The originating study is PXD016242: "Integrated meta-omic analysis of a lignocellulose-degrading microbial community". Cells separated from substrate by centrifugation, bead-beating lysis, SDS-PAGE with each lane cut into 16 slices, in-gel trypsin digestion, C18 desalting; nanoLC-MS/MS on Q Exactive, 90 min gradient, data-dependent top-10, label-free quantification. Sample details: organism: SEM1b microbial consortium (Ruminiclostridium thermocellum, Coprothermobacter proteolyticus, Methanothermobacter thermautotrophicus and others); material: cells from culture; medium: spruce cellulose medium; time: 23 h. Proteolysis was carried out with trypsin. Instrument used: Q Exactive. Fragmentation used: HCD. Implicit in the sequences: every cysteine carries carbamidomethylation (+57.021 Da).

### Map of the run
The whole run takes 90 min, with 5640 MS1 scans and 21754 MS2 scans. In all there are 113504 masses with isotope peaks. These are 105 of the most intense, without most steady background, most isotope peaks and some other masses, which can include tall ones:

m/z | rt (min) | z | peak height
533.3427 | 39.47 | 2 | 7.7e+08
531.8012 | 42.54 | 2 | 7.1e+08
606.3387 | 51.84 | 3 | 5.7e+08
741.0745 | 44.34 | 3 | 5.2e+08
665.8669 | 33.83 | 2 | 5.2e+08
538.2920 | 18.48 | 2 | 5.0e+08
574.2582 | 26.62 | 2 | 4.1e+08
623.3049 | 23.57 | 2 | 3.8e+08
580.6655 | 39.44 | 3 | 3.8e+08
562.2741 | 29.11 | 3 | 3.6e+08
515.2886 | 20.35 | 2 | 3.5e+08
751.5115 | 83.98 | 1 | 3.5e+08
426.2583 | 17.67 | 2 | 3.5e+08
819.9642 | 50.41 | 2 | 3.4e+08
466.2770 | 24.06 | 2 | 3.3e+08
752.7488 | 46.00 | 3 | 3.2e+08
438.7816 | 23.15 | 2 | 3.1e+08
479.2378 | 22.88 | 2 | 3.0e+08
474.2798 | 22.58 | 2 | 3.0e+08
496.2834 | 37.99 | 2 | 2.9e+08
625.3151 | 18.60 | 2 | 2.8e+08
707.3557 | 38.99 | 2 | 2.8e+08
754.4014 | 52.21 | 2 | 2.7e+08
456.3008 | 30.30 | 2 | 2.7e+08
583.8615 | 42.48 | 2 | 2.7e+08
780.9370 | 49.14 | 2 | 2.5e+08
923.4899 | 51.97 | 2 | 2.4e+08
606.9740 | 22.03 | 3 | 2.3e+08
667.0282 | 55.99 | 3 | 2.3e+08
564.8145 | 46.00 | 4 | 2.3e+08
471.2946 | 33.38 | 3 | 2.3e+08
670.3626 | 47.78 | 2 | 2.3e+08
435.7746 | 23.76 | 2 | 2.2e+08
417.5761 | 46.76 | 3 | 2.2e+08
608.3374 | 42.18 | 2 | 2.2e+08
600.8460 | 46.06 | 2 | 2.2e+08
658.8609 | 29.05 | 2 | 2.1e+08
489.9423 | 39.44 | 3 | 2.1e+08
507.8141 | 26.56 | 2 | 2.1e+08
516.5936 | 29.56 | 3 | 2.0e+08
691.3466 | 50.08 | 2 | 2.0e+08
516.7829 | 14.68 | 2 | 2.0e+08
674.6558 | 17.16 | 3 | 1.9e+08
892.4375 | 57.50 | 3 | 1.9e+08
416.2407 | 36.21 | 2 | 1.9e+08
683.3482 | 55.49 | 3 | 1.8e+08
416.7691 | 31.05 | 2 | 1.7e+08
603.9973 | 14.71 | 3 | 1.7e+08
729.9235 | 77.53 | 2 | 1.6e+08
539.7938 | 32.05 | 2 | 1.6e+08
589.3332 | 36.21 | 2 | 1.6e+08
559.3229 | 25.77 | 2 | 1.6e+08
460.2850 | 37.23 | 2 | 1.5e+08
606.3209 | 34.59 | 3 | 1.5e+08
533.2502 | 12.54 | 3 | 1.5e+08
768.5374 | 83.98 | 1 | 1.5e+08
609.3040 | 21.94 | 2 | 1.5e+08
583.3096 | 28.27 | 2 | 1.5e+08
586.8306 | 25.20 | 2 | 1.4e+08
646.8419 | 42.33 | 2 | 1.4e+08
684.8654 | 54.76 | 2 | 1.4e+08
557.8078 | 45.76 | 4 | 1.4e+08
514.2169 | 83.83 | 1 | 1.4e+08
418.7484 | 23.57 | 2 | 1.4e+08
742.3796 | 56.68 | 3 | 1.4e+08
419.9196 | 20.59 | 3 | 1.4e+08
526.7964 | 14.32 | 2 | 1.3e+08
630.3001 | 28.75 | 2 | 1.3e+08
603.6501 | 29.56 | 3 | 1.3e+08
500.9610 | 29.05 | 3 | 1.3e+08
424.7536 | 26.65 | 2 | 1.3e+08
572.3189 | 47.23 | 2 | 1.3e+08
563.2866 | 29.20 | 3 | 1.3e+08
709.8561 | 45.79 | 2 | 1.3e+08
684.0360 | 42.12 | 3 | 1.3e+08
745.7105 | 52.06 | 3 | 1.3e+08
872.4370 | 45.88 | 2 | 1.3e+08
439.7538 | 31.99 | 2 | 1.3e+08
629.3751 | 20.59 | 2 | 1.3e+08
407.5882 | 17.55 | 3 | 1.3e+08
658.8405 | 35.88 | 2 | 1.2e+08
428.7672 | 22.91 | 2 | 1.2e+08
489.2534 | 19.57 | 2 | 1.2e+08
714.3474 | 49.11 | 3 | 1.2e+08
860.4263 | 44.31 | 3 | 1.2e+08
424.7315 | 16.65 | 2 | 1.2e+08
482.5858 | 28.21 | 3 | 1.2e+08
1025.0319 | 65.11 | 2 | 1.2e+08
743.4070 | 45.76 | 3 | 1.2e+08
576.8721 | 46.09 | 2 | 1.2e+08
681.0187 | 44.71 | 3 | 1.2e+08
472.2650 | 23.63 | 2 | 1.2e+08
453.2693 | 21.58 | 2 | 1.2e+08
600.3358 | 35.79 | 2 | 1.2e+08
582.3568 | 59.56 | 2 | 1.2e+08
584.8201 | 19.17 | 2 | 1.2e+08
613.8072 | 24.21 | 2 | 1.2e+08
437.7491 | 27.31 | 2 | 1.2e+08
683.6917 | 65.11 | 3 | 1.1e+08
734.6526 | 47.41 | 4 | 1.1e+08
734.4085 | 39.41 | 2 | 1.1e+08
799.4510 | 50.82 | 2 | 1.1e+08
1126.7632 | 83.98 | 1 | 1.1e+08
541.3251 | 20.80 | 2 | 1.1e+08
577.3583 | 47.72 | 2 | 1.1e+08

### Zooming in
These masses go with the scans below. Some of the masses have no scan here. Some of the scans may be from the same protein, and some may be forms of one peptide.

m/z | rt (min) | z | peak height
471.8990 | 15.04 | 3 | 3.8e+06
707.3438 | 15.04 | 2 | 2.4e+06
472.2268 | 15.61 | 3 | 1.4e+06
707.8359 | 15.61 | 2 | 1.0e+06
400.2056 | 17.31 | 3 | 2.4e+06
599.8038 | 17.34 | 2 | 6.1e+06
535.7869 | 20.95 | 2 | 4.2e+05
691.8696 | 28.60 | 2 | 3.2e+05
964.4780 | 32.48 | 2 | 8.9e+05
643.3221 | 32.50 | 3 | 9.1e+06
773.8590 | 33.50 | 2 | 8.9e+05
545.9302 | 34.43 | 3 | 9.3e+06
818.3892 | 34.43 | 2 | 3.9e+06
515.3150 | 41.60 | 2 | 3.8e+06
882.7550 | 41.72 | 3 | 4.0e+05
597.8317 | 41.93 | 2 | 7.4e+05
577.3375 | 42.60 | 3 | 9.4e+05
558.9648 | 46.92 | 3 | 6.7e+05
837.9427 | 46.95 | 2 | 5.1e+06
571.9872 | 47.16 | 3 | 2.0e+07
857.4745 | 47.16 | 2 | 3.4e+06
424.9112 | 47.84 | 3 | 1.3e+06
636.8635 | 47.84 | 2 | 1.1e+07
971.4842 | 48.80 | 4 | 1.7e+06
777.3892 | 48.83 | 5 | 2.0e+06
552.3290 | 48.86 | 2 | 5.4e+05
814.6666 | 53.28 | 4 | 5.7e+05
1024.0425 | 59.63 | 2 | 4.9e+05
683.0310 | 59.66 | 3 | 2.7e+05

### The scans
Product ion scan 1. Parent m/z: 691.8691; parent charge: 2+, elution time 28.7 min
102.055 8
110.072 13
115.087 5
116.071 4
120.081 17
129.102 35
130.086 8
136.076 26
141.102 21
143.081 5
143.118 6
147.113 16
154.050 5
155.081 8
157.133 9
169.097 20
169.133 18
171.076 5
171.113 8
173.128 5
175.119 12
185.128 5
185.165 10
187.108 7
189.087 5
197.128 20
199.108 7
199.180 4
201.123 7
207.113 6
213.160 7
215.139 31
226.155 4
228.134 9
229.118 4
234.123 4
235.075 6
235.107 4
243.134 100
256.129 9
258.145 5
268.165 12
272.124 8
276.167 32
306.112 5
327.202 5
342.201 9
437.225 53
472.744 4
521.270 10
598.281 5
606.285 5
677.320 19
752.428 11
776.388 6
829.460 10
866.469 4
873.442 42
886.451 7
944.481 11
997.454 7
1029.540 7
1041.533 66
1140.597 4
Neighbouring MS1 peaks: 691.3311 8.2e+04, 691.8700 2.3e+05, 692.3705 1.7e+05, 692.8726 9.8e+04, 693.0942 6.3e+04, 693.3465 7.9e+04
Peptide matches:
#1 LEVPAPVATNDTR, confident
Source protein: NurA domain-containing protein (COPRO5265_0608, B5Y866, Coprothermobacter proteolyticus)
Fragment ions:
  102.055 immonium E
  141.102 int PA-CO
  143.118 int VA-CO
  169.097 int PA
  169.133 int VP-CO
  171.113 int VA
  175.119 y1
  197.128 int VP
  201.123 int EV-CO
  215.139 a2
  229.118 int EV
  243.134 b2
  268.165 int VPA
  276.167 y2
  342.201 b3
  437.225 y8 2+
  472.744 y9 2+
  521.270 y10 2+
  598.281 int PVATND
  606.285 y5
  677.320 y6
  776.388 y7
  873.442 y8
  944.481 y9
  1041.533 y10
  1140.597 y11

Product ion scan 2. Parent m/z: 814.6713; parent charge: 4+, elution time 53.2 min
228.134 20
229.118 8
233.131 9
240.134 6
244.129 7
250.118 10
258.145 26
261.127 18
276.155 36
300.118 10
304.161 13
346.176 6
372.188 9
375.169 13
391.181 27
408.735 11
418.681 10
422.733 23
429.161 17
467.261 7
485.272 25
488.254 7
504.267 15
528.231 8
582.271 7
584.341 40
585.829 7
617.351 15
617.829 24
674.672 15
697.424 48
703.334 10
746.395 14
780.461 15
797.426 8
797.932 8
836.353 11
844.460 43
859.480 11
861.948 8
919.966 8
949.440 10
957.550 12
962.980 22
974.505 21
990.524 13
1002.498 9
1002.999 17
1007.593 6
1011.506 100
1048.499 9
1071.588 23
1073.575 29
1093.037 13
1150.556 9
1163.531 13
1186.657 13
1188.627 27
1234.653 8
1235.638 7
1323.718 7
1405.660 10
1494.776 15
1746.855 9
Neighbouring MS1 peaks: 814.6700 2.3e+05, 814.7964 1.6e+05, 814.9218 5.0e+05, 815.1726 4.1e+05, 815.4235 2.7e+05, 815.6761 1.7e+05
Peptide matches:
#1 GADKIVLM(+15.99)LNYPSDEVGNHLIDIDLLDEK, confident
Source protein: Coenzyme F420:L-glutamate ligase-like domain-containing protein (Cst_c10080, L7VNG7, Thermoclostridium stercorarium)
Fragment ions:
  228.134 int LN
  229.118 int EV
  233.131 int LM(+15.99)-CO
  244.129 int DK
  258.145 y2-H2O
  261.127 int LM(+15.99)
  276.155 y2
  300.118 int PSD
  372.188 b4
  375.169 int M(+15.99)LN
  391.181 y3
  422.733 b8 2+
  429.161 int PSDE
  467.261 b5-H2O
  485.272 b5
  488.254 int LM(+15.99)LN
  504.267 y4
  528.231 int PSDEV
  584.341 b6
  617.351 y5
  617.829 b11 2+
  674.672 y18 3+
  697.424 b7
  780.461 b8-CH4SO
  797.426 y14 2+
  797.932 y14 2+ isotope
  844.460 b8
  861.948 y15 2+
  957.550 b9
  962.980 y17 2+
  1002.498 y18-H2O 2+
  1002.999 y18-NH3 2+
  1007.593 b10-CH4SO
  1011.506 y18 2+
  1071.588 b10
  1073.575 y9
  1093.037 y19 2+
  1186.657 y10
  1234.653 b11
  1323.718 y11
  1494.776 y13

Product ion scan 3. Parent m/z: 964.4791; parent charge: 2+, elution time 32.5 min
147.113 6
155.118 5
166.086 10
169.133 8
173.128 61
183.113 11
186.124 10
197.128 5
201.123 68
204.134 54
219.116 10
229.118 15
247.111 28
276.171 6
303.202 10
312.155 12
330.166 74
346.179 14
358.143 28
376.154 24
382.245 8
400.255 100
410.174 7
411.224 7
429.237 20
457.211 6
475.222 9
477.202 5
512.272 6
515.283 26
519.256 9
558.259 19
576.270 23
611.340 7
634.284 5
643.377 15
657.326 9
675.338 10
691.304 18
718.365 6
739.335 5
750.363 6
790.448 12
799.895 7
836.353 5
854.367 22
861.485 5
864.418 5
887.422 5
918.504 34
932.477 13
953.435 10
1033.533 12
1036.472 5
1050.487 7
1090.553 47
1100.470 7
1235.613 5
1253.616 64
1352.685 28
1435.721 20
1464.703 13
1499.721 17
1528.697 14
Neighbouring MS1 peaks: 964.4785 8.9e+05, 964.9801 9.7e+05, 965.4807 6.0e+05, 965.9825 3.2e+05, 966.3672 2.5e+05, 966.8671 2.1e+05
Peptide matches:
#1 TVEVM(+15.99)VYGDGAFKDPVGK, confident
Source protein: Coenzyme F420:L-glutamate ligase-like domain-containing protein (Cst_c10080, L7VNG7, Thermoclostridium stercorarium)
Fragment ions:
  147.113 y1
  169.133 int PV-CO
  173.128 a2
  183.113 b2-H2O
  186.124 y2-H2O
  197.128 int PV
  201.123 b2
  204.134 y2
  219.116 int VM(+15.99)-CO
  229.118 int VE
  247.111 int VM(+15.99)
  276.171 int FK
  303.202 y3
  312.155 b3-H2O
  330.166 b3
  346.179 int VM(+15.99)V
  358.143 int EVM(+15.99)-H2O
  376.154 int EVM(+15.99)
  382.245 y4-H2O
  400.255 y4
  410.174 int M(+15.99)VY
  411.224 b4-H2O
  429.237 b4
  475.222 int VEVM(+15.99)
  512.272 b5-CH4SO
  515.283 y5
  558.259 b5-H2O
  576.270 b5
  611.340 b6-CH4SO
  643.377 y6
  657.326 b6-H2O
  675.338 b6
  718.365 y14-CH4SO 2+
  750.363 y14 2+
  790.448 y7
  799.895 y15 2+
  861.485 y8
  864.418 y16 2+
  918.504 y9
  932.477 p-CH4SO 2+
  1033.533 y10
  1090.553 y11
  1235.613 y12-H2O
  1253.616 y12
  1352.685 y13
  1435.721 y14-CH4SO
  1464.703 b14-CH4SO
  1499.721 y14
  1528.697 b14

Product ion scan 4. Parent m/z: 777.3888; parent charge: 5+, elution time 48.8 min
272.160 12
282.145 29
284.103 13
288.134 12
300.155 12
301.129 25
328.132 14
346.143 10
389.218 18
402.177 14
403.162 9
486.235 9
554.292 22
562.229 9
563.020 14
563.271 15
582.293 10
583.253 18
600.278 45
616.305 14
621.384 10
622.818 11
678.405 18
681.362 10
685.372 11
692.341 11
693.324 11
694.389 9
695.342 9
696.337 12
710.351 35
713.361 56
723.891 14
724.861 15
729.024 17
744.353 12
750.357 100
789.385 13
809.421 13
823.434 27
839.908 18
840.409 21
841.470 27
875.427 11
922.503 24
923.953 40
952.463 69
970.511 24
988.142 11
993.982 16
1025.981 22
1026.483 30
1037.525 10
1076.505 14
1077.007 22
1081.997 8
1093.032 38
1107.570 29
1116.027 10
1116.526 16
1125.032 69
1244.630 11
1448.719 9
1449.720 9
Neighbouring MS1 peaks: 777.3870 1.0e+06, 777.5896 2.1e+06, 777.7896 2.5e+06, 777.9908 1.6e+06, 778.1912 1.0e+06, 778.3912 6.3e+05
Peptide matches:
#1 IQFYSALVPTTWNIPTM(+15.99)GPATEGFHHEYGPHVIR, confident
Source protein: Coenzyme F420 hydrogenase subunit alpha (frhA, P19496, Methanothermobacter thermautotrophicus)
Fragment ions:
  272.160 int SAL
  282.145 int PTT-H2O
  288.134 int TW
  300.155 int PTT
  301.129 int WN
  328.132 int PTM(+15.99)-H2O
  346.143 int PTM(+15.99)
  389.218 b3
  402.177 int TWN
  403.162 int PTM(+15.99)G
  486.235 int PTTW
  554.292 y9 2+
  600.278 int PTTWN
  616.305 y16 3+
  621.384 y5
  622.818 y10 2+
  678.405 y6
  692.341 b6-H2O
  693.324 b6-NH3
  710.351 b6
  713.361 int PTTWNI
  724.861 y12 2+
  750.357 y20 3+
  789.385 y13 2+
  823.434 b7
  839.908 y14 2+
  840.409 y14 2+ isotope
  841.470 y7
  875.427 y15 2+
  922.503 b8
  923.953 y16 2+
  952.463 y17 2+
  970.511 y8
  993.982 y18-CH4SO 2+
  1025.981 y18 2+
  1026.483 y18 2+ isotope
  1076.505 y19 2+
  1077.007 y19 2+ isotope
  1093.032 y20-CH4SO 2+
  1107.570 y9
  1116.027 y20-H2O 2+
  1116.526 y20-NH3 2+
  1125.032 y20 2+
  1244.630 y10
  1448.719 y12
  1449.720 y12 isotope

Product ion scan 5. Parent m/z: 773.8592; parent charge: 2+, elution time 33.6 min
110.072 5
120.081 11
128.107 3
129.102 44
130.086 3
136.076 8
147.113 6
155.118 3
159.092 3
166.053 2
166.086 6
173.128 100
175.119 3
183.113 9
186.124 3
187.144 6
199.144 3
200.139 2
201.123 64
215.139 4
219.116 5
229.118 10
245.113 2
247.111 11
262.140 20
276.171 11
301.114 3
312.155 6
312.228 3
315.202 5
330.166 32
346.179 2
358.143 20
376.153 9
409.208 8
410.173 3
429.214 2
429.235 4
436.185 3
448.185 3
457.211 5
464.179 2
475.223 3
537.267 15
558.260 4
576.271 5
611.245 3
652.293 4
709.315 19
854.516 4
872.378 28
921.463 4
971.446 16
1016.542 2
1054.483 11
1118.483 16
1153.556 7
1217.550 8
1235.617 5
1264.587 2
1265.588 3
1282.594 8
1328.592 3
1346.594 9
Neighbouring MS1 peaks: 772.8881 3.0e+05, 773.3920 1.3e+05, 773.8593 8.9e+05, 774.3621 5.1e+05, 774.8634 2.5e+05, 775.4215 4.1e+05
Compared with scan 3, the neutral mass is about 381.24 Da lighter. Recurring here: that scan's b2, b3, b4 and b5. Moved by the same mass: that scan's y6 to 262.140 (y2 here), y7 to 409.208 (y3 here), y9 to 537.267 (y5 here), y10 to 652.293 (y6 here), y11 to 709.315 (y7 here).
Peptide matches:
#1 TVEVM(+15.99)VYGDGAFKD, confident
Source protein: Coenzyme F420:L-glutamate ligase-like domain-containing protein (Cst_c10080, L7VNG7, Thermoclostridium stercorarium)
Fragment ions:
  120.081 immonium F
  136.076 immonium Y
  173.128 a2
  183.113 b2-H2O
  201.123 b2
  219.116 int VM(+15.99)-CO
  229.118 int VE
  245.113 y2-NH3
  247.111 int VM(+15.99)
  262.140 y2
  276.171 int FK
  301.114 int GDGA
  312.155 b3-H2O
  330.166 b3
  346.179 int VM(+15.99)V
  358.143 int EVM(+15.99)-H2O
  376.153 int EVM(+15.99)
  409.208 y3
  410.173 int M(+15.99)VY
  429.235 b4
  475.223 int VEVM(+15.99)
  537.267 y5
  558.260 b5-H2O
  576.271 b5
  652.293 y6
  709.315 y7
  872.378 y8
  971.446 y9
  1054.483 y10-CH4SO
  1118.483 y10
  1153.556 y11-CH4SO
  1217.550 y11
  1282.594 y12-CH4SO
  1328.592 y12-H2O
  1346.594 y12

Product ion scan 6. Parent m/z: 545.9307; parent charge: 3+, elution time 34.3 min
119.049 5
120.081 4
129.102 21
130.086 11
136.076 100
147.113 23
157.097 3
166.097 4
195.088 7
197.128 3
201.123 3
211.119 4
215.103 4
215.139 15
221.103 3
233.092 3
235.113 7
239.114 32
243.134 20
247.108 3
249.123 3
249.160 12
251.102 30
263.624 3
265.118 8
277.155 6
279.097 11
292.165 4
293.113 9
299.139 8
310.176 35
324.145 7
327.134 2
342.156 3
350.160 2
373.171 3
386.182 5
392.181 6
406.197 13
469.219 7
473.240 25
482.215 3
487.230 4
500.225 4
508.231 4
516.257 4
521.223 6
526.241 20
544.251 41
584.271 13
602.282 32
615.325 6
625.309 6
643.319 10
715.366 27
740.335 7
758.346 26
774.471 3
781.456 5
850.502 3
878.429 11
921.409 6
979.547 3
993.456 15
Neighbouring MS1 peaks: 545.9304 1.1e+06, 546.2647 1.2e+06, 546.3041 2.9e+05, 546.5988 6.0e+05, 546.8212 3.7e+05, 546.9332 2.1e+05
Peptide matches:
#1 HTFTGVDYIEYYK, confident
Source protein: Coenzyme F420:L-glutamate ligase-like domain-containing protein (Cst_c10080, L7VNG7, Thermoclostridium stercorarium)
Fragment ions:
  120.081 immonium F
  129.102 y1-H2O
  130.086 y1-NH3
  136.076 immonium Y
  147.113 y1
  157.097 int GV
  211.119 a2
  215.103 int VD
  215.139 int IE-CO
  221.103 b2-H2O
  235.113 b4-H2O 2+
  239.114 b2
  243.134 int IE
  249.123 int TF
  249.160 int YI-CO
  251.102 int DY-CO
  263.624 b5-H2O 2+
  265.118 int EY-CO
  277.155 int YI
  279.097 int DY
  292.165 y2-H2O
  293.113 int EY
  299.139 int YY-CO
  310.176 y2
  327.134 int YY
  373.171 int TGVD
  386.182 b3
  392.181 int DYI
  406.197 int YIE
  469.219 b4-H2O
  473.240 y3
  487.230 b4
  516.257 a5
  521.223 int DYIE
  526.241 b5-H2O
  544.251 b5
  584.271 y4-H2O
  602.282 y4
  615.325 a6
  625.309 b6-H2O
  643.319 b6
  715.366 y5
  740.335 b7-H2O
  758.346 b7
  878.429 y6
  921.409 b8
  993.456 y7

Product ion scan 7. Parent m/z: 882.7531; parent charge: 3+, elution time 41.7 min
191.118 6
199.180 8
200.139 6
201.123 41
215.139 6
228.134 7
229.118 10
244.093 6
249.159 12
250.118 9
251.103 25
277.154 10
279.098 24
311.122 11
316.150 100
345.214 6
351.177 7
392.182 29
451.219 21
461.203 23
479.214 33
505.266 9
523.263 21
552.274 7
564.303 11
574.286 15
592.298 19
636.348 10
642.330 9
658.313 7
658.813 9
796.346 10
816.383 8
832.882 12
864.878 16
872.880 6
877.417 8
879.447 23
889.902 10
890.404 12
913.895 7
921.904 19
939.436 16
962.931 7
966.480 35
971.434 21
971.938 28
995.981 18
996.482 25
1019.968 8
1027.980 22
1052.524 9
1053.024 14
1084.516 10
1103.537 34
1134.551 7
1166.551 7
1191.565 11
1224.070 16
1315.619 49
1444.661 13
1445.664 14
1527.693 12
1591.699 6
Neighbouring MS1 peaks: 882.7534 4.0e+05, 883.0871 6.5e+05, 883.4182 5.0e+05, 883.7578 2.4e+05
Peptide matches:
#1 SIDYLIVNHM(+15.99)EPDHSGWISNFR, confident
Source protein: Anaerobic nitric oxide reductase flavorubredoxin NorV (norV, L7VTC7, Thermoclostridium stercorarium)
Fragment ions:
  201.123 b2
  229.118 int ID
  249.159 int YL-CO
  251.103 int DY-CO
  277.154 int YL
  279.098 int DY
  316.150 b3
  351.177 int VNH
  392.182 int IDY
  451.219 a4
  461.203 b4-H2O
  479.214 b4
  505.266 int IDYL
  523.263 y4
  552.274 y9 2+
  564.303 a5
  574.286 b5-H2O
  592.298 b5
  636.348 y5
  658.313 y11 2+
  658.813 y11 2+ isotope
  796.346 y13 2+
  832.882 y14-CH4SO 2+
  864.878 y14 2+
  879.447 y7
  889.902 y15-CH4SO 2+
  890.404 y15-CH4SO 2+ isotope
  921.904 y15 2+
  939.436 y16-CH4SO 2+
  962.931 y16-NH3 2+
  966.480 y8
  971.434 y16 2+
  971.938 y16 2+ isotope
  995.981 y17-CH4SO 2+
  996.482 y17-CH4SO 2+ isotope
  1027.980 y17 2+
  1052.524 y18-CH4SO 2+
  1053.024 y18-CH4SO 2+ isotope
  1084.516 y18 2+
  1103.537 y9
  1315.619 y11
  1444.661 y12
  1445.664 y12 isotope
  1527.693 y13-CH4SO
  1591.699 y13

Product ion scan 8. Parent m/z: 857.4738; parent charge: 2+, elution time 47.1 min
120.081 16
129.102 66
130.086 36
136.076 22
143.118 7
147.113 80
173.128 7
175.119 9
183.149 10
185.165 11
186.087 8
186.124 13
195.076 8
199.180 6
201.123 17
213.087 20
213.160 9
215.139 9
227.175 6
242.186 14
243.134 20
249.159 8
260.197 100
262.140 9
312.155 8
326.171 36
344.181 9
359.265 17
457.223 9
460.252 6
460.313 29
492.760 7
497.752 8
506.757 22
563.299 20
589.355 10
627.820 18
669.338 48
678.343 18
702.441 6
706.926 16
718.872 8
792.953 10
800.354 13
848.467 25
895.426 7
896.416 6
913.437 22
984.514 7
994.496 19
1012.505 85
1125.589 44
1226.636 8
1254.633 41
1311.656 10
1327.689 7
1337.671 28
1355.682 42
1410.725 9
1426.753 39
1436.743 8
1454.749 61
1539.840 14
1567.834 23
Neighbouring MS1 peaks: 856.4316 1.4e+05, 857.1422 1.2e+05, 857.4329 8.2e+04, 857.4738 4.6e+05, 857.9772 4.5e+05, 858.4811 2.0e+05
Peptide matches:
#1 EGDNIRDIVIETVLK, confident
Source protein: Coenzyme F420:L-glutamate ligase-like domain-containing protein (Cst_c10080, L7VNG7, Thermoclostridium stercorarium)
Fragment ions:
  129.102 y1-H2O
  130.086 y1-NH3
  147.113 y1
  173.128 int TV-CO
  185.165 int IV-CO
  201.123 int TV
  213.160 int IV
  215.139 int IE-CO
  242.186 y2-H2O
  243.134 int IE
  260.197 y2
  326.171 int IET-H2O
  344.181 int IET
  359.265 y3
  457.223 b8 2+
  460.313 y4
  497.752 b9-H2O 2+
  506.757 b9 2+
  563.299 b10 2+
  589.355 y5
  627.820 b11 2+
  669.338 b12-H2O 2+
  678.343 b12 2+
  702.441 y6
  706.926 y12 2+
  718.872 b13-H2O 2+
  792.953 y14 2+
  800.354 b7
  848.467 p-H2O 2+
  895.426 b8-H2O
  896.416 b8-NH3
  913.437 b8
  984.514 a9
  994.496 b9-H2O
  1012.505 b9
  1125.589 b10
  1226.636 a11
  1254.633 b11
  1327.689 a12
  1337.671 b12-H2O
  1355.682 b12
  1426.753 a13
  1436.743 b13-H2O
  1454.749 b13
  1539.840 a14
  1567.834 b14

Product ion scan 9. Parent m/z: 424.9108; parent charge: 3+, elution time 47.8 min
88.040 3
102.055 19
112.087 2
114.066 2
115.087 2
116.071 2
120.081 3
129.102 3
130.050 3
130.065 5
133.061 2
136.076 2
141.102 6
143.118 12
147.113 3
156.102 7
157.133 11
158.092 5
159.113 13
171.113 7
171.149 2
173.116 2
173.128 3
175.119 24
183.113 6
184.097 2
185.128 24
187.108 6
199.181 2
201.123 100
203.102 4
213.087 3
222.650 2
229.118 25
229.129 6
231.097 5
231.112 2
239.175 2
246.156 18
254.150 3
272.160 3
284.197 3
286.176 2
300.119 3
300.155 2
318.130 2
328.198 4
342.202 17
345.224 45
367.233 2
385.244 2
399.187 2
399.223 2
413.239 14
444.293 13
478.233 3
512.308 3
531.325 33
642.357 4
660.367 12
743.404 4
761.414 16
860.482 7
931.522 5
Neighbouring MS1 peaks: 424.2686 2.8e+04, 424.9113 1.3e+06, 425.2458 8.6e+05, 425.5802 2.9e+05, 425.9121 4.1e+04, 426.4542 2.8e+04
Peptide matches:
#1 DIIGITESVVAR, confident
Source protein: Coenzyme F420:L-glutamate ligase-like domain-containing protein (Cst_c10080, L7VNG7, Thermoclostridium stercorarium)
Fragment ions:
  88.040 a1
  102.055 immonium E
  112.087 immonium R-NH3
  143.118 int IG-CO
  158.092 y1-NH3
  159.113 int SV-CO
  171.113 int IG
  173.116 y3 2+
  175.119 y1
  187.108 int SV
  201.123 a2
  203.102 int TE-CO
  213.087 int TE-H2O
  222.650 y4 2+
  229.118 b2
  229.129 y2-NH3
  231.097 int TE
  246.156 y2
  254.150 int GIT-H2O
  272.160 int GIT
  284.197 int IIG
  286.176 int SVV
  300.119 int TES-H2O
  318.130 int TES
  328.198 y3-NH3
  342.202 b3
  345.224 y3
  385.244 int IGIT
  399.223 b4
  444.293 y4
  512.308 b5
  531.325 y5
  642.357 y6-H2O
  660.367 y6
  743.404 y7-H2O
  761.414 y7
  931.522 y9

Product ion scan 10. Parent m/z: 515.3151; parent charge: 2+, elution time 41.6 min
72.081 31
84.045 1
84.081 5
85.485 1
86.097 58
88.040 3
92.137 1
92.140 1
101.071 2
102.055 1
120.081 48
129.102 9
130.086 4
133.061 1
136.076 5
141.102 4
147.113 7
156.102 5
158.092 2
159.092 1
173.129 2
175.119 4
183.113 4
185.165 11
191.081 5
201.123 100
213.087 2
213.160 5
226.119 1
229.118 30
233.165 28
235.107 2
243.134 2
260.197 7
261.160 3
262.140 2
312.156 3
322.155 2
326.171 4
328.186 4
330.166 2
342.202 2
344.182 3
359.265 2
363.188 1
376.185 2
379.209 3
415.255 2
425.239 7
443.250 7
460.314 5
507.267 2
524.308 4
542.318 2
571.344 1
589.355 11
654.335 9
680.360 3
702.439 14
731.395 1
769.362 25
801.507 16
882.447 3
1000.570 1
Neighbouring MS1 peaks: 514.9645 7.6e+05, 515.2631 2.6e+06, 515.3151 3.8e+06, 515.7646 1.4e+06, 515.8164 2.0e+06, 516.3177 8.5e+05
Relative to scan 8, this peptide measures about 684.32 Da lighter. Recurring here: scan 8's y1, y2, y3, y4, y5 and y6. Shifted by that mass: that scan's b8 to 229.118 (b2 here), b9 to 328.186 (b3 here).
Peptide matches:
#1 DIVIETVLK, confident
Source protein: Coenzyme F420:L-glutamate ligase-like domain-containing protein (Cst_c10080, L7VNG7, Thermoclostridium stercorarium)
Fragment ions:
  72.081 immonium V
  84.045 immonium E-H2O
  84.081 immonium K-NH3
  86.097 immonium L/I
  88.040 a1
  102.055 immonium E
  129.102 y1-H2O
  130.086 y1-NH3
  147.113 y1
  185.165 int IV-CO
  201.123 a2
  213.160 int IV
  229.118 b2
  243.134 int IE
  260.197 y2
  312.156 int ETV-H2O
  326.171 int IET-H2O
  328.186 b3
  330.166 int ETV
  342.202 int VIE
  344.182 int IET
  359.265 y3
  443.250 int VIET
  460.314 y4
  571.344 y5-H2O
  589.355 y5
  702.439 y6
  801.507 y7
Another precursor seems to contribute: FIDFQGFR (2+, m/z 515.26): y1 175.119, b2 261.160, b3 376.185, y3 379.209, y4 507.267, y5 654.335, y6 769.362, y7 882.447

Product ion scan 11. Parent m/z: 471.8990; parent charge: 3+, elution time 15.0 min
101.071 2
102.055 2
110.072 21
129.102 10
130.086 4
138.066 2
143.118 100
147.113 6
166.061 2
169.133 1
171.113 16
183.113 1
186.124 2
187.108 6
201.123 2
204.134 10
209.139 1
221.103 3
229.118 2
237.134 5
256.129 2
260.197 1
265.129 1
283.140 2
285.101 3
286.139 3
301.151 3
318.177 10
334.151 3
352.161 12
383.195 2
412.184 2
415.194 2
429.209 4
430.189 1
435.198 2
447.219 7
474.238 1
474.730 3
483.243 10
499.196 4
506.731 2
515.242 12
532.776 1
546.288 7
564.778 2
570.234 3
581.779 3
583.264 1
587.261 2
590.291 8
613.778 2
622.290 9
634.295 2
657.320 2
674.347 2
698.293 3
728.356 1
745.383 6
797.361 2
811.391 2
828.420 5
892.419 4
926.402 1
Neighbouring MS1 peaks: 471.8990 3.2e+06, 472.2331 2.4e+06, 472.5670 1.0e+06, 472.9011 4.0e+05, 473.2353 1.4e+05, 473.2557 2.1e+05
Peptide matches:
#1 GLDVHM(+15.99)AQVENGK, confident
Source protein: Coenzyme F420 hydrogenase subunit alpha (frhA, P19496, Methanothermobacter thermautotrophicus)
Fragment ions:
  101.071 immonium Q
  102.055 immonium E
  110.072 immonium H
  129.102 y1-H2O
  130.086 y1-NH3
  143.118 a2
  147.113 y1
  171.113 b2
  186.124 y2-H2O
  187.108 y2-NH3
  201.123 int LD-CO
  204.134 y2
  209.139 int VH-CO
  229.118 int LD
  237.134 int VH
  285.101 int HM(+15.99)
  286.139 b3
  301.151 y3-NH3
  318.177 y3
  352.161 int DVH
  415.194 y11 3+
  429.209 y4-H2O
  430.189 y4-NH3
  447.219 y4
  483.243 y9-CH4SO 2+
  499.196 int DVHM(+15.99)
  506.731 y9-NH3 2+
  515.242 y9 2+
  532.776 y10-CH4SO 2+
  546.288 y5
  564.778 y10 2+
  590.291 y11-CH4SO 2+
  613.778 y11-NH3 2+
  622.290 y11 2+
  634.295 b12 2+
  657.320 y6-NH3
  674.347 y6
  728.356 y7-NH3
  745.383 y7
  828.420 y8-CH4SO
  892.419 y8

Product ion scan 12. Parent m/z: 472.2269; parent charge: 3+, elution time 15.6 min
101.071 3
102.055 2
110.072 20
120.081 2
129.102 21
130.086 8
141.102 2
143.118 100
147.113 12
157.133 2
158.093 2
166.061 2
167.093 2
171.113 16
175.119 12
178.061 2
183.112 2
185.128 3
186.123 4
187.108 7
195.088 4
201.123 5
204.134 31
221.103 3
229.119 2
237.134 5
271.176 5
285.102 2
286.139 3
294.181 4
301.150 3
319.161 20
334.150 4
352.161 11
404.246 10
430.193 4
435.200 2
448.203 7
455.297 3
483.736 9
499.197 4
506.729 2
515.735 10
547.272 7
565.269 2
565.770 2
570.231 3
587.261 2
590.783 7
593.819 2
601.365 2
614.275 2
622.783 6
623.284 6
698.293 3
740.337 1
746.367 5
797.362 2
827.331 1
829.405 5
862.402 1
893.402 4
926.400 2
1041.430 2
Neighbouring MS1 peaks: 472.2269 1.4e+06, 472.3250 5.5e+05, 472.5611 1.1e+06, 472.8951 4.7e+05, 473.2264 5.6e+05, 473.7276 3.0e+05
Relative to scan 11, this peptide measures about 0.98 Da heavier. Shared peaks include that scan's b2, b3, y1 and y2. Shifted by that mass: that scan's y3 to 319.161, y4 to 448.203, y5 to 547.272, y7 to 746.367, y8 to 893.402.
Peptide matches:
#1 GLDVHM(+15.99)AQVEN(+0.98)GK, confident
Source protein: Coenzyme F420 hydrogenase subunit alpha (frhA, P19496, Methanothermobacter thermautotrophicus)
Fragment ions:
  101.071 immonium Q
  102.055 immonium E
  110.072 immonium H
  129.102 y1-H2O
  130.086 y1-NH3
  143.118 a2
  147.113 y1
  171.113 b2
  186.123 y2-H2O
  187.108 y2-NH3
  201.123 int LD-CO
  204.134 y2
  229.119 int LD
  237.134 int VH
  285.102 int HM(+15.99)
  286.139 b3
  301.150 y3-H2O
  319.161 y3
  352.161 int DVH
  430.193 y4-H2O
  448.203 y4
  483.736 y9-CH4SO 2+
  499.197 int DVHM(+15.99)
  506.729 y9-H2O 2+
  515.735 y9 2+
  547.272 y5
  565.269 y10 2+
  565.770 y10 2+ isotope
  590.783 y11-CH4SO 2+
  622.783 y11 2+
  623.284 y11 2+ isotope
  740.337 b7
  746.367 y7
  829.405 y8-CH4SO
  893.402 y8

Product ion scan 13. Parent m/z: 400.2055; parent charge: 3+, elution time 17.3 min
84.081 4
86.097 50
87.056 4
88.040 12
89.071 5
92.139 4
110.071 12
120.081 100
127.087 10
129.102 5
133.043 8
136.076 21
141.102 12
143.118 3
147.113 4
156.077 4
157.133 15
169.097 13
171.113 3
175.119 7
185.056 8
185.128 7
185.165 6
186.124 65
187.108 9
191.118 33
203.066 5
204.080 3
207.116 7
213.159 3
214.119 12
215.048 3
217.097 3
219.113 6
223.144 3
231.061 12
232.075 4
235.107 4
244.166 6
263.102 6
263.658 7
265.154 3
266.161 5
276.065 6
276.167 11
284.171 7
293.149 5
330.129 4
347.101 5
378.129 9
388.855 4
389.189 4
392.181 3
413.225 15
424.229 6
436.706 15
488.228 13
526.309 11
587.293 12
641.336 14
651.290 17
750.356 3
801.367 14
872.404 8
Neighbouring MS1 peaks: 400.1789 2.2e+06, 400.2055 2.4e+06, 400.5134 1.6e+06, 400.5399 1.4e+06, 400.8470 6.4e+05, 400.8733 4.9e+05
Peptide matches:
#1 NVLACDIHTR, confident
Source protein: Coenzyme F420:L-glutamate ligase-like domain-containing protein (Cst_c10080, L7VNG7, Thermoclostridium stercorarium)
Fragment ions:
  86.097 immonium L/I
  87.056 a1
  88.040 immonium D
  110.071 immonium H
  133.043 immonium C(cam)
  175.119 y1
  186.124 a2
  207.116 y3 2+
  214.119 b2
  263.658 y4 2+
  276.167 y2
  347.101 int ACD
  392.181 y6-H2O 2+
  413.225 y3
  436.706 y7 2+
  526.309 y4
  641.336 y5
  801.367 y6
  872.404 y7

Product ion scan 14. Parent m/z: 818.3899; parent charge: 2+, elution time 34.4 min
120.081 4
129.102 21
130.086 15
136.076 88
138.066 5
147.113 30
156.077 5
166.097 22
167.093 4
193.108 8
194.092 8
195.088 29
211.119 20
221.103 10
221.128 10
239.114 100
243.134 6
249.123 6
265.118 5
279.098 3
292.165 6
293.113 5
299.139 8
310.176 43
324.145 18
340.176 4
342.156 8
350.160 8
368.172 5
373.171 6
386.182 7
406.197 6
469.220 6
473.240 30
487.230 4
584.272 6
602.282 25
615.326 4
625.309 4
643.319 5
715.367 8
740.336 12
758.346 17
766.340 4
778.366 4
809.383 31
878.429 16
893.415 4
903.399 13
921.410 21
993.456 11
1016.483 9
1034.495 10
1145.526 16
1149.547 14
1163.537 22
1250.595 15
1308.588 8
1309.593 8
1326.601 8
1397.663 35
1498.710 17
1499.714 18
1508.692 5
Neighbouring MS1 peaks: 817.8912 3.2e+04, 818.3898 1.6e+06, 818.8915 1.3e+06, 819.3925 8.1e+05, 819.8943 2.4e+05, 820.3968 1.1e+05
The same neutral mass as scan 6, in a different charge state and at about the same time. Recurring here: scan 6's b8, y1, y2, y3, y4, y5, y6 and y7.
Peptide matches:
#1 HTFTGVDYIEYYK, confident
Source protein: Coenzyme F420:L-glutamate ligase-like domain-containing protein (Cst_c10080, L7VNG7, Thermoclostridium stercorarium)
Fragment ions:
  120.081 immonium F
  129.102 y1-H2O
  130.086 y1-NH3
  136.076 immonium Y
  147.113 y1
  211.119 a2
  221.103 b2-H2O
  221.128 int TF-CO
  239.114 b2
  243.134 int IE
  249.123 int TF
  265.118 int EY-CO
  279.098 int DY
  292.165 y2-H2O
  293.113 int EY
  310.176 y2
  368.172 b3-H2O
  373.171 int TGVD
  386.182 b3
  406.197 int YIE
  469.220 b4-H2O
  473.240 y3
  487.230 b4
  584.272 y4-H2O
  602.282 y4
  615.326 a6
  625.309 b6-H2O
  643.319 b6
  715.367 y5
  740.336 b7-H2O
  758.346 b7
  809.383 p-H2O 2+
  878.429 y6
  893.415 a8
  903.399 b8-H2O
  921.410 b8
  993.456 y7
  1016.483 b9-H2O
  1034.495 b9
  1145.526 b10-H2O
  1149.547 y9
  1163.537 b10
  1250.595 y10
  1308.588 b11-H2O
  1309.593 b11-H2O isotope
  1326.601 b11
  1397.663 y11
  1498.710 y12
  1499.714 y12 isotope

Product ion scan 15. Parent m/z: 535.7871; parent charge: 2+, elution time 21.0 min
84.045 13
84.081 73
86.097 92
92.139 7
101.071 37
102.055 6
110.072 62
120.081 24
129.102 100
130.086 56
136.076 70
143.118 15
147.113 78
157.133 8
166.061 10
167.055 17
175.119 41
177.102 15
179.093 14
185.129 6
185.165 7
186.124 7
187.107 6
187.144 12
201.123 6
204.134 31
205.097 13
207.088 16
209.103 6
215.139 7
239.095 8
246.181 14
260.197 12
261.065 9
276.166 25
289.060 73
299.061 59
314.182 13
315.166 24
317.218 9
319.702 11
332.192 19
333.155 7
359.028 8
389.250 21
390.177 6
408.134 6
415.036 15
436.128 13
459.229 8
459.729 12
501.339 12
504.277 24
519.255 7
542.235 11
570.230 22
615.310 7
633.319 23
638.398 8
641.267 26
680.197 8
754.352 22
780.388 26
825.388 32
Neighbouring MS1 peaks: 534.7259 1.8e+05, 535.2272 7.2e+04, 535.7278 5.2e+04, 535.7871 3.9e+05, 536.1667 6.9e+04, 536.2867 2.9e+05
Peptide matches:
#1 (-17.03)-QGTYHALAVK, confident
Source protein: NurA domain-containing protein (COPRO5265_0608, B5Y866, Coprothermobacter proteolyticus)
Fragment ions:
  84.045 a1
  84.081 immonium K-NH3
  86.097 immonium L/I
  101.071 immonium Q
  110.072 immonium H
  129.102 y1-H2O
  130.086 y1-NH3
  136.076 immonium Y
  147.113 y1
  246.181 y2
  317.218 y3
  319.702 y6 2+
  501.339 y5
  542.235 a5
  570.230 b5
  638.398 y6
  641.267 b6
  754.352 b7
  825.388 b8

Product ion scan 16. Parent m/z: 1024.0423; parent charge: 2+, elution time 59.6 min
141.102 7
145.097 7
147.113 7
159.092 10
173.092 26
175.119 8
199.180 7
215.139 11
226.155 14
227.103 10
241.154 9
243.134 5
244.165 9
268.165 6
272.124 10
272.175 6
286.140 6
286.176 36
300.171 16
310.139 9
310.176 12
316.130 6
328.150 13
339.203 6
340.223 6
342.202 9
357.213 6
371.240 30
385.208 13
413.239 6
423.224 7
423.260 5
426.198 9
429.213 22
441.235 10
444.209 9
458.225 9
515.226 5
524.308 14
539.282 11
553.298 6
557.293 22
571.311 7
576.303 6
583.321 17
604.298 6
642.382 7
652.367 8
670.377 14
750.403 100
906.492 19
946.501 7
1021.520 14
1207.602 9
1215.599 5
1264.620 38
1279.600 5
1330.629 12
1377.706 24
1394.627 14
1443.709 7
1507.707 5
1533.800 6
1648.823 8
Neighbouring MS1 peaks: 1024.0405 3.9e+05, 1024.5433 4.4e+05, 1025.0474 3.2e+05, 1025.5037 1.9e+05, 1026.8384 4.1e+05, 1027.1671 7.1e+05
Peptide matches:
#1 TAIIDGVIGWDGVPETLYK, confident
Source protein: Anaerobic nitric oxide reductase flavorubredoxin NorV (norV, L7VTC7, Thermoclostridium stercorarium)
Fragment ions:
  145.097 a2
  147.113 y1
  159.092 immonium W
  173.092 b2
  215.139 int TL
  227.103 int PE
  268.165 b3-H2O
  272.124 int DGV
  286.140 int IDG
  286.176 b3
  310.139 int PET-H2O
  310.176 y2
  328.150 int PET
  342.202 int IID
  385.208 int IDGV
  413.239 int AIID
  423.260 y3
  441.235 int PETL
  524.308 y4
  553.298 b6-H2O
  571.311 b6
  604.298 y10 2+
  642.382 a7
  652.367 b7-H2O
  670.377 b7
  750.403 y6
  906.492 y8
  1021.520 y9
  1207.602 y10
  1264.620 y11
  1377.706 y12
  1533.800 y14
  1648.823 y15
Another precursor seems to contribute: IWELIDAM(+15.99)DSYIPDPVR (2+, m/z 1025.01): y1 175.119, b2 300.171, y3 371.240, b3 429.213, y5 583.321, y8 946.501, y11 1279.600, y12 1394.627, y13 1507.707

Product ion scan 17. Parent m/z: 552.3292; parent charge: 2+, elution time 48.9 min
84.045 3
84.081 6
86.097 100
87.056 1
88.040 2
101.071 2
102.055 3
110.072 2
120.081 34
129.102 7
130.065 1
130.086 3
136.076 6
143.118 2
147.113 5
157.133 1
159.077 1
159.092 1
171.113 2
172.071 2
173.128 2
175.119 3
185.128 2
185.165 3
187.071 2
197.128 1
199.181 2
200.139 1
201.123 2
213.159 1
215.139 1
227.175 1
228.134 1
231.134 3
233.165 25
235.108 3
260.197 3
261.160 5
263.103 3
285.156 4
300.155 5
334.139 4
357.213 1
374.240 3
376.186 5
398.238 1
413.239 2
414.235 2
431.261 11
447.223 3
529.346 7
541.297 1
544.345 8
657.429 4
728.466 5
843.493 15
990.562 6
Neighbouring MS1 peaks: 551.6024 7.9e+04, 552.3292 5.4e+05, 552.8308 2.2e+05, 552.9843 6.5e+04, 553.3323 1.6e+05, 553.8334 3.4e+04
Peptide matches:
#1 IFDALIGNLK, confident
Source protein: Uncharacterized protein (Cthe_3065, A3DJY2, Acetivibrio thermocellus)
Fragment ions:
  84.081 immonium K-NH3
  86.097 immonium L/I
  87.056 immonium N
  88.040 immonium D
  120.081 immonium F
  129.102 y1-H2O
  130.086 y1-NH3
  143.118 int IG-CO
  147.113 y1
  157.133 int AL-CO
  159.077 int DA-CO
  171.113 int IG
  172.071 int GN
  185.128 int AL
  187.071 int DA
  199.181 int LI-CO
  200.139 int NL-CO
  227.175 int LI
  228.134 int NL
  233.165 a2
  235.108 int FD-CO
  260.197 y2
  261.160 b2
  263.103 int FD
  285.156 int IGN
  300.155 int DAL
  334.139 int FDA
  357.213 y3-NH3
  374.240 y3
  376.186 b3
  398.238 int LIGN
  413.239 int DALI
  414.235 y4-NH3
  431.261 y4
  447.223 b4
  544.345 y5
  657.429 y6
  728.466 y7
  843.493 y8
  990.562 y9

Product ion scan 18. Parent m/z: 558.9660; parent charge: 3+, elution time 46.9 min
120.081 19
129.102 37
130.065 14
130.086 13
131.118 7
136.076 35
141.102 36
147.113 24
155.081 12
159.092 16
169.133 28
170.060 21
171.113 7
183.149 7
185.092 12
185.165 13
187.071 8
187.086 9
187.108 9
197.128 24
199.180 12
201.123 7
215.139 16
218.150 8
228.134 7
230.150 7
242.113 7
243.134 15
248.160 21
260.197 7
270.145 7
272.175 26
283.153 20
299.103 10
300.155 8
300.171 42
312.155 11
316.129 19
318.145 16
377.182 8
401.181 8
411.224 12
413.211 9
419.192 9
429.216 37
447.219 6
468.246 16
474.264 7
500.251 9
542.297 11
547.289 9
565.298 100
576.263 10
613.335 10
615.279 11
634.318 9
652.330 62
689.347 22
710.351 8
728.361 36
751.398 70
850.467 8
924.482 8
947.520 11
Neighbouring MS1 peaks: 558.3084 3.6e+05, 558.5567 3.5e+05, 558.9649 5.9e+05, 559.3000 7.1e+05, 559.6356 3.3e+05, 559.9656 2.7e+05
Peptide matches:
#1 IWELADPVVSPGYTK, confident
Source protein: Coenzyme F420:L-glutamate ligase-like domain-containing protein (Cst_c10080, L7VNG7, Thermoclostridium stercorarium)
Fragment ions:
  129.102 y1-H2O
  130.086 y1-NH3
  136.076 immonium Y
  147.113 y1
  155.081 int PG
  159.092 immonium W
  169.133 int PV-CO
  185.092 int SP
  187.071 int AD
  187.108 int VS
  197.128 int PV
  215.139 int EL-CO
  230.150 y2-H2O
  242.113 int SPG
  243.134 int EL
  248.160 y2
  272.175 a2
  283.153 y5 2+
  300.155 int LAD
  300.171 b2
  312.155 int DPV
  316.129 int WE
  318.145 int PGY
  411.224 y3
  419.192 int PGYT
  429.216 b3
  468.246 y4
  474.264 y9 2+
  500.251 int WELA
  542.297 b4
  547.289 y5-H2O
  565.298 y5
  613.335 b5
  634.318 y6-H2O
  652.330 y6
  710.351 b6-H2O
  728.361 b6
  751.398 y7
  850.467 y8
  924.482 b8
  947.520 y9

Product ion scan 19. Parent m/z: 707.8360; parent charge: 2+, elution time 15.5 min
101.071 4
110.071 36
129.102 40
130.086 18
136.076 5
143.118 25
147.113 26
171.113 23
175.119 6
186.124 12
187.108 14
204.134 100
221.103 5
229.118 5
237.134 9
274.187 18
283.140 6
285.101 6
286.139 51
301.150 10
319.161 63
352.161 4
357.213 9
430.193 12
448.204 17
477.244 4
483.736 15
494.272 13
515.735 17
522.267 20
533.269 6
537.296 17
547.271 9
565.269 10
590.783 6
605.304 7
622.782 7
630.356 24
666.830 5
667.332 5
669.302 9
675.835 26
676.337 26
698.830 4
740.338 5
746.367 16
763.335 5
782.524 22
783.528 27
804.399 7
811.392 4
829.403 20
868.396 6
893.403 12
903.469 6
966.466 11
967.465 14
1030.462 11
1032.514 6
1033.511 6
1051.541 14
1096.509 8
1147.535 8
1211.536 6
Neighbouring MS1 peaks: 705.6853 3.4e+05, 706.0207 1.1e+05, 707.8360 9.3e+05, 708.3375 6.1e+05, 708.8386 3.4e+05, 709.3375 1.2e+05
Same neutral mass as scan 12, at another charge and at about the same time. The peaks in common include scan 12's y3, y4, y5, y7, y8, y9 2+, y10 2+ and y11 2+.
Peptide matches:
#1 GLDVHM(+15.99)AQVEN(+0.98)GK, confident
Source protein: Coenzyme F420 hydrogenase subunit alpha (frhA, P19496, Methanothermobacter thermautotrophicus)
Fragment ions:
  101.071 immonium Q
  110.071 immonium H
  129.102 y1-H2O
  130.086 y1-NH3
  143.118 a2
  147.113 y1
  171.113 b2
  186.124 y2-H2O
  187.108 y2-NH3
  204.134 y2
  229.118 int LD
  237.134 int VH
  285.101 int HM(+15.99)
  286.139 b3
  301.150 y3-H2O
  319.161 y3
  352.161 int DVH
  430.193 y4-H2O
  448.204 y4
  483.736 y9-CH4SO 2+
  494.272 a5
  515.735 y9 2+
  522.267 b5
  533.269 y10-CH4SO 2+
  547.271 y5
  565.269 y10 2+
  590.783 y11-CH4SO 2+
  605.304 b6-CH4SO
  622.782 y11 2+
  669.302 b6
  675.835 p-CH4SO 2+
  676.337 b7-CH4SO
  698.830 p-H2O 2+
  740.338 b7
  746.367 y7
  804.399 b8-CH4SO
  829.403 y8-CH4SO
  868.396 b8
  893.403 y8
  903.469 b9-CH4SO
  966.466 y9-CH4SO
  967.465 b9
  1030.462 y9
  1032.514 b10-CH4SO
  1033.511 b10-CH4SO isotope
  1096.509 b10
  1147.535 b11-CH4SO
  1211.536 b11

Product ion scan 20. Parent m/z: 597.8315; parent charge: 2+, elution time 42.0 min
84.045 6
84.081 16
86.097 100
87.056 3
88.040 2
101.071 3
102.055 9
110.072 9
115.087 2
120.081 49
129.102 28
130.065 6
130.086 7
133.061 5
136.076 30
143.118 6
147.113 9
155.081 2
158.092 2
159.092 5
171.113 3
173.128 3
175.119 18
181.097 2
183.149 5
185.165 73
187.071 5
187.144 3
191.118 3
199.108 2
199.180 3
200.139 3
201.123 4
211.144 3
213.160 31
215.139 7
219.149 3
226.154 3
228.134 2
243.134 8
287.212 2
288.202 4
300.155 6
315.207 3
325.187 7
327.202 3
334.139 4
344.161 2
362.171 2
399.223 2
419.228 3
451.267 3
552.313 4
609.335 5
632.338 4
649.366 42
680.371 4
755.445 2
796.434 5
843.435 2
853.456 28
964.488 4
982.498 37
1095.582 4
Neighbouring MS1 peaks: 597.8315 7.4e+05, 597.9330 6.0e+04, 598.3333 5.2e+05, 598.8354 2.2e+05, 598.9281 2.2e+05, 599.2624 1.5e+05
Peptide matches:
#1 VLEGFPTYLR, confident
Source protein: NurA domain-containing protein (COPRO5265_0608, B5Y866, Coprothermobacter proteolyticus)
Fragment ions:
  84.045 immonium E-H2O
  86.097 immonium L/I
  102.055 immonium E
  120.081 immonium F
  136.076 immonium Y
  158.092 y1-NH3
  171.113 int PT-CO
  175.119 y1
  181.097 int PT-H2O
  185.165 a2
  187.071 int EG
  199.108 int PT
  213.160 b2
  215.139 int LE-CO
  243.134 int LE
  288.202 y2
  300.155 int LEG
  325.187 y5 2+
  334.139 int EGF
  344.161 int PTY-H2O
  362.171 int PTY
  399.223 b4
  451.267 y3
  552.313 y4
  632.338 y5-NH3
  649.366 y5
  796.434 y6
  853.456 y7
  964.488 y8-H2O
  982.498 y8
  1095.582 y9

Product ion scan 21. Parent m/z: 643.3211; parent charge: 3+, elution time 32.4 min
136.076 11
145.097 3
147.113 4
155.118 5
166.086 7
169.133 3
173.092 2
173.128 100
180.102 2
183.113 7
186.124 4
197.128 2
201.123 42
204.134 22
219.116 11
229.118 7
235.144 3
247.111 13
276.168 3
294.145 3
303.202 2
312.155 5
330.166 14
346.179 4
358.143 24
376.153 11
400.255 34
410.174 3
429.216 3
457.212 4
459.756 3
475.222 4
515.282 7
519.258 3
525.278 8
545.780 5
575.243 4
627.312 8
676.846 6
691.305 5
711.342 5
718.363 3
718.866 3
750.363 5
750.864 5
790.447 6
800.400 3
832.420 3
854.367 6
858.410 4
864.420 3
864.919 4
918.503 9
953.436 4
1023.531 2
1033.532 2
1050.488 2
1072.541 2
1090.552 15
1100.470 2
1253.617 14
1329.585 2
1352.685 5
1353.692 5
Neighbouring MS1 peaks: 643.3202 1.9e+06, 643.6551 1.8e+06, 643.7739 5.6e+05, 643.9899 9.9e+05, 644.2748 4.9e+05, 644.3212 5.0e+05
The same neutral mass as scan 3, at another charge and at about the same time. Recurring here: that scan's y7, y9, y10, y11, y12, y13, y14 2+ and y16 2+.
Peptide matches:
#1 TVEVM(+15.99)VYGDGAFKDPVGK, confident
Source protein: Coenzyme F420:L-glutamate ligase-like domain-containing protein (Cst_c10080, L7VNG7, Thermoclostridium stercorarium)
Fragment ions:
  136.076 immonium Y
  147.113 y1
  169.133 int PV-CO
  173.128 a2
  183.113 b2-H2O
  186.124 y2-H2O
  197.128 int PV
  201.123 b2
  204.134 y2
  219.116 int VM(+15.99)-CO
  229.118 int VE
  247.111 int VM(+15.99)
  303.202 y3
  312.155 b3-H2O
  330.166 b3
  346.179 int VM(+15.99)V
  358.143 int EVM(+15.99)-H2O
  376.153 int EVM(+15.99)
  400.255 y4
  410.174 int M(+15.99)VY
  459.756 y9 2+
  475.222 int VEVM(+15.99)
  515.282 y5
  545.780 y11 2+
  627.312 y12 2+
  676.846 y13 2+
  718.363 y14-CH4SO 2+
  718.866 y14-CH4SO 2+ isotope
  750.363 y14 2+
  750.864 y14 2+ isotope
  790.447 y7
  832.420 y16-CH4SO 2+
  864.420 y16 2+
  864.919 y16 2+ isotope
  918.503 y9
  1033.532 y10
  1072.541 y11-H2O
  1090.552 y11
  1253.617 y12
  1352.685 y13
  1353.692 y13 isotope

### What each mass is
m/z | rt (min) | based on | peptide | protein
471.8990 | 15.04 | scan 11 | GLDVHM(+15.99)AQVENGK | frhA
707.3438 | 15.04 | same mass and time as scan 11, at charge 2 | GLDVHM(+15.99)AQVENGK | frhA
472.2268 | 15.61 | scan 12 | GLDVHM(+15.99)AQVEN(+0.98)GK | frhA
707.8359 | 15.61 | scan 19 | GLDVHM(+15.99)AQVEN(+0.98)GK | frhA
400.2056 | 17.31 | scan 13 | NVLACDIHTR | Coenzyme F420:L-glutamate ligase-like domain-containing protein (L7VNG7)
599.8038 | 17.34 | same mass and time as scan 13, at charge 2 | NVLACDIHTR | Coenzyme F420:L-glutamate ligase-like domain-containing protein (L7VNG7)
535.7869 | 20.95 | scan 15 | (-17.03)-QGTYHALAVK | NurA domain-containing protein (B5Y866)
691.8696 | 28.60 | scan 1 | LEVPAPVATNDTR | NurA domain-containing protein (B5Y866)
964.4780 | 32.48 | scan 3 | TVEVM(+15.99)VYGDGAFKDPVGK | Coenzyme F420:L-glutamate ligase-like domain-containing protein (L7VNG7)
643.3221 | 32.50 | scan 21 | TVEVM(+15.99)VYGDGAFKDPVGK | Coenzyme F420:L-glutamate ligase-like domain-containing protein (L7VNG7)
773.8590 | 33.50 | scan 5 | TVEVM(+15.99)VYGDGAFKD | Coenzyme F420:L-glutamate ligase-like domain-containing protein (L7VNG7)
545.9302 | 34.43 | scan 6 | HTFTGVDYIEYYK | Coenzyme F420:L-glutamate ligase-like domain-containing protein (L7VNG7)
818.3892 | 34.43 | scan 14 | HTFTGVDYIEYYK | Coenzyme F420:L-glutamate ligase-like domain-containing protein (L7VNG7)
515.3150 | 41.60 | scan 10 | DIVIETVLK | Coenzyme F420:L-glutamate ligase-like domain-containing protein (L7VNG7)
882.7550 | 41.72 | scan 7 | SIDYLIVNHM(+15.99)EPDHSGWISNFR | norV
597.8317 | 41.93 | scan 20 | VLEGFPTYLR | NurA domain-containing protein (B5Y866)
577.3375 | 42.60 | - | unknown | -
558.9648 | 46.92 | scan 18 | IWELADPVVSPGYTK | Coenzyme F420:L-glutamate ligase-like domain-containing protein (L7VNG7)
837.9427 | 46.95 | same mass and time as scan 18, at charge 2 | IWELADPVVSPGYTK | Coenzyme F420:L-glutamate ligase-like domain-containing protein (L7VNG7)
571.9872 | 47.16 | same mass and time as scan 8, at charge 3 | EGDNIRDIVIETVLK | Coenzyme F420:L-glutamate ligase-like domain-containing protein (L7VNG7)
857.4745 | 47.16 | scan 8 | EGDNIRDIVIETVLK | Coenzyme F420:L-glutamate ligase-like domain-containing protein (L7VNG7)
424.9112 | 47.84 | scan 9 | DIIGITESVVAR | Coenzyme F420:L-glutamate ligase-like domain-containing protein (L7VNG7)
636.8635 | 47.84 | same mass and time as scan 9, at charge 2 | DIIGITESVVAR | Coenzyme F420:L-glutamate ligase-like domain-containing protein (L7VNG7)
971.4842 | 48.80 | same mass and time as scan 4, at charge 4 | IQFYSALVPTTWNIPTM(+15.99)GPATEGFHHEYGPHVIR | frhA
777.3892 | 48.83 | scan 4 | IQFYSALVPTTWNIPTM(+15.99)GPATEGFHHEYGPHVIR | frhA
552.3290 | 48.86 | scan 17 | IFDALIGNLK | Uncharacterized protein (A3DJY2)
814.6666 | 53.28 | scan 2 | GADKIVLM(+15.99)LNYPSDEVGNHLIDIDLLDEK | Coenzyme F420:L-glutamate ligase-like domain-containing protein (L7VNG7)
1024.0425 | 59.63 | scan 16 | TAIIDGVIGWDGVPETLYK | norV
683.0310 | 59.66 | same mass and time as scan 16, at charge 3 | TAIIDGVIGWDGVPETLYK | norV

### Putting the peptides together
- Scans 1, 15 and 20: 3 peptides of NurA domain-containing protein (COPRO5265_0608, B5Y866, Coprothermobacter proteolyticus). These scans cover residues 180-199 and 306-318 of its 393 residues.
- Scans 2, 3, 5, 6, 8, 9, 10, 13, 14, 18 and 21: 9 peptides of Coenzyme F420:L-glutamate ligase-like domain-containing protein (Cst_c10080, L7VNG7, Thermoclostridium stercorarium). These scans cover residues 19-33, 46-57, 103-131, 154-166, 193-202 and 275-307 of its 396 residues.
- Scans 4, 11, 12 and 19: 2 peptides of Coenzyme F420 hydrogenase subunit alpha (frhA, P19496, Methanothermobacter thermautotrophicus). These scans cover residues 329-375 of its 405 residues.
- Scans 7 and 16: 2 peptides of Anaerobic nitric oxide reductase flavorubredoxin NorV (norV, L7VTC7, Thermoclostridium stercorarium). These scans cover residues 44-62 and 73-94 of its 407 residues.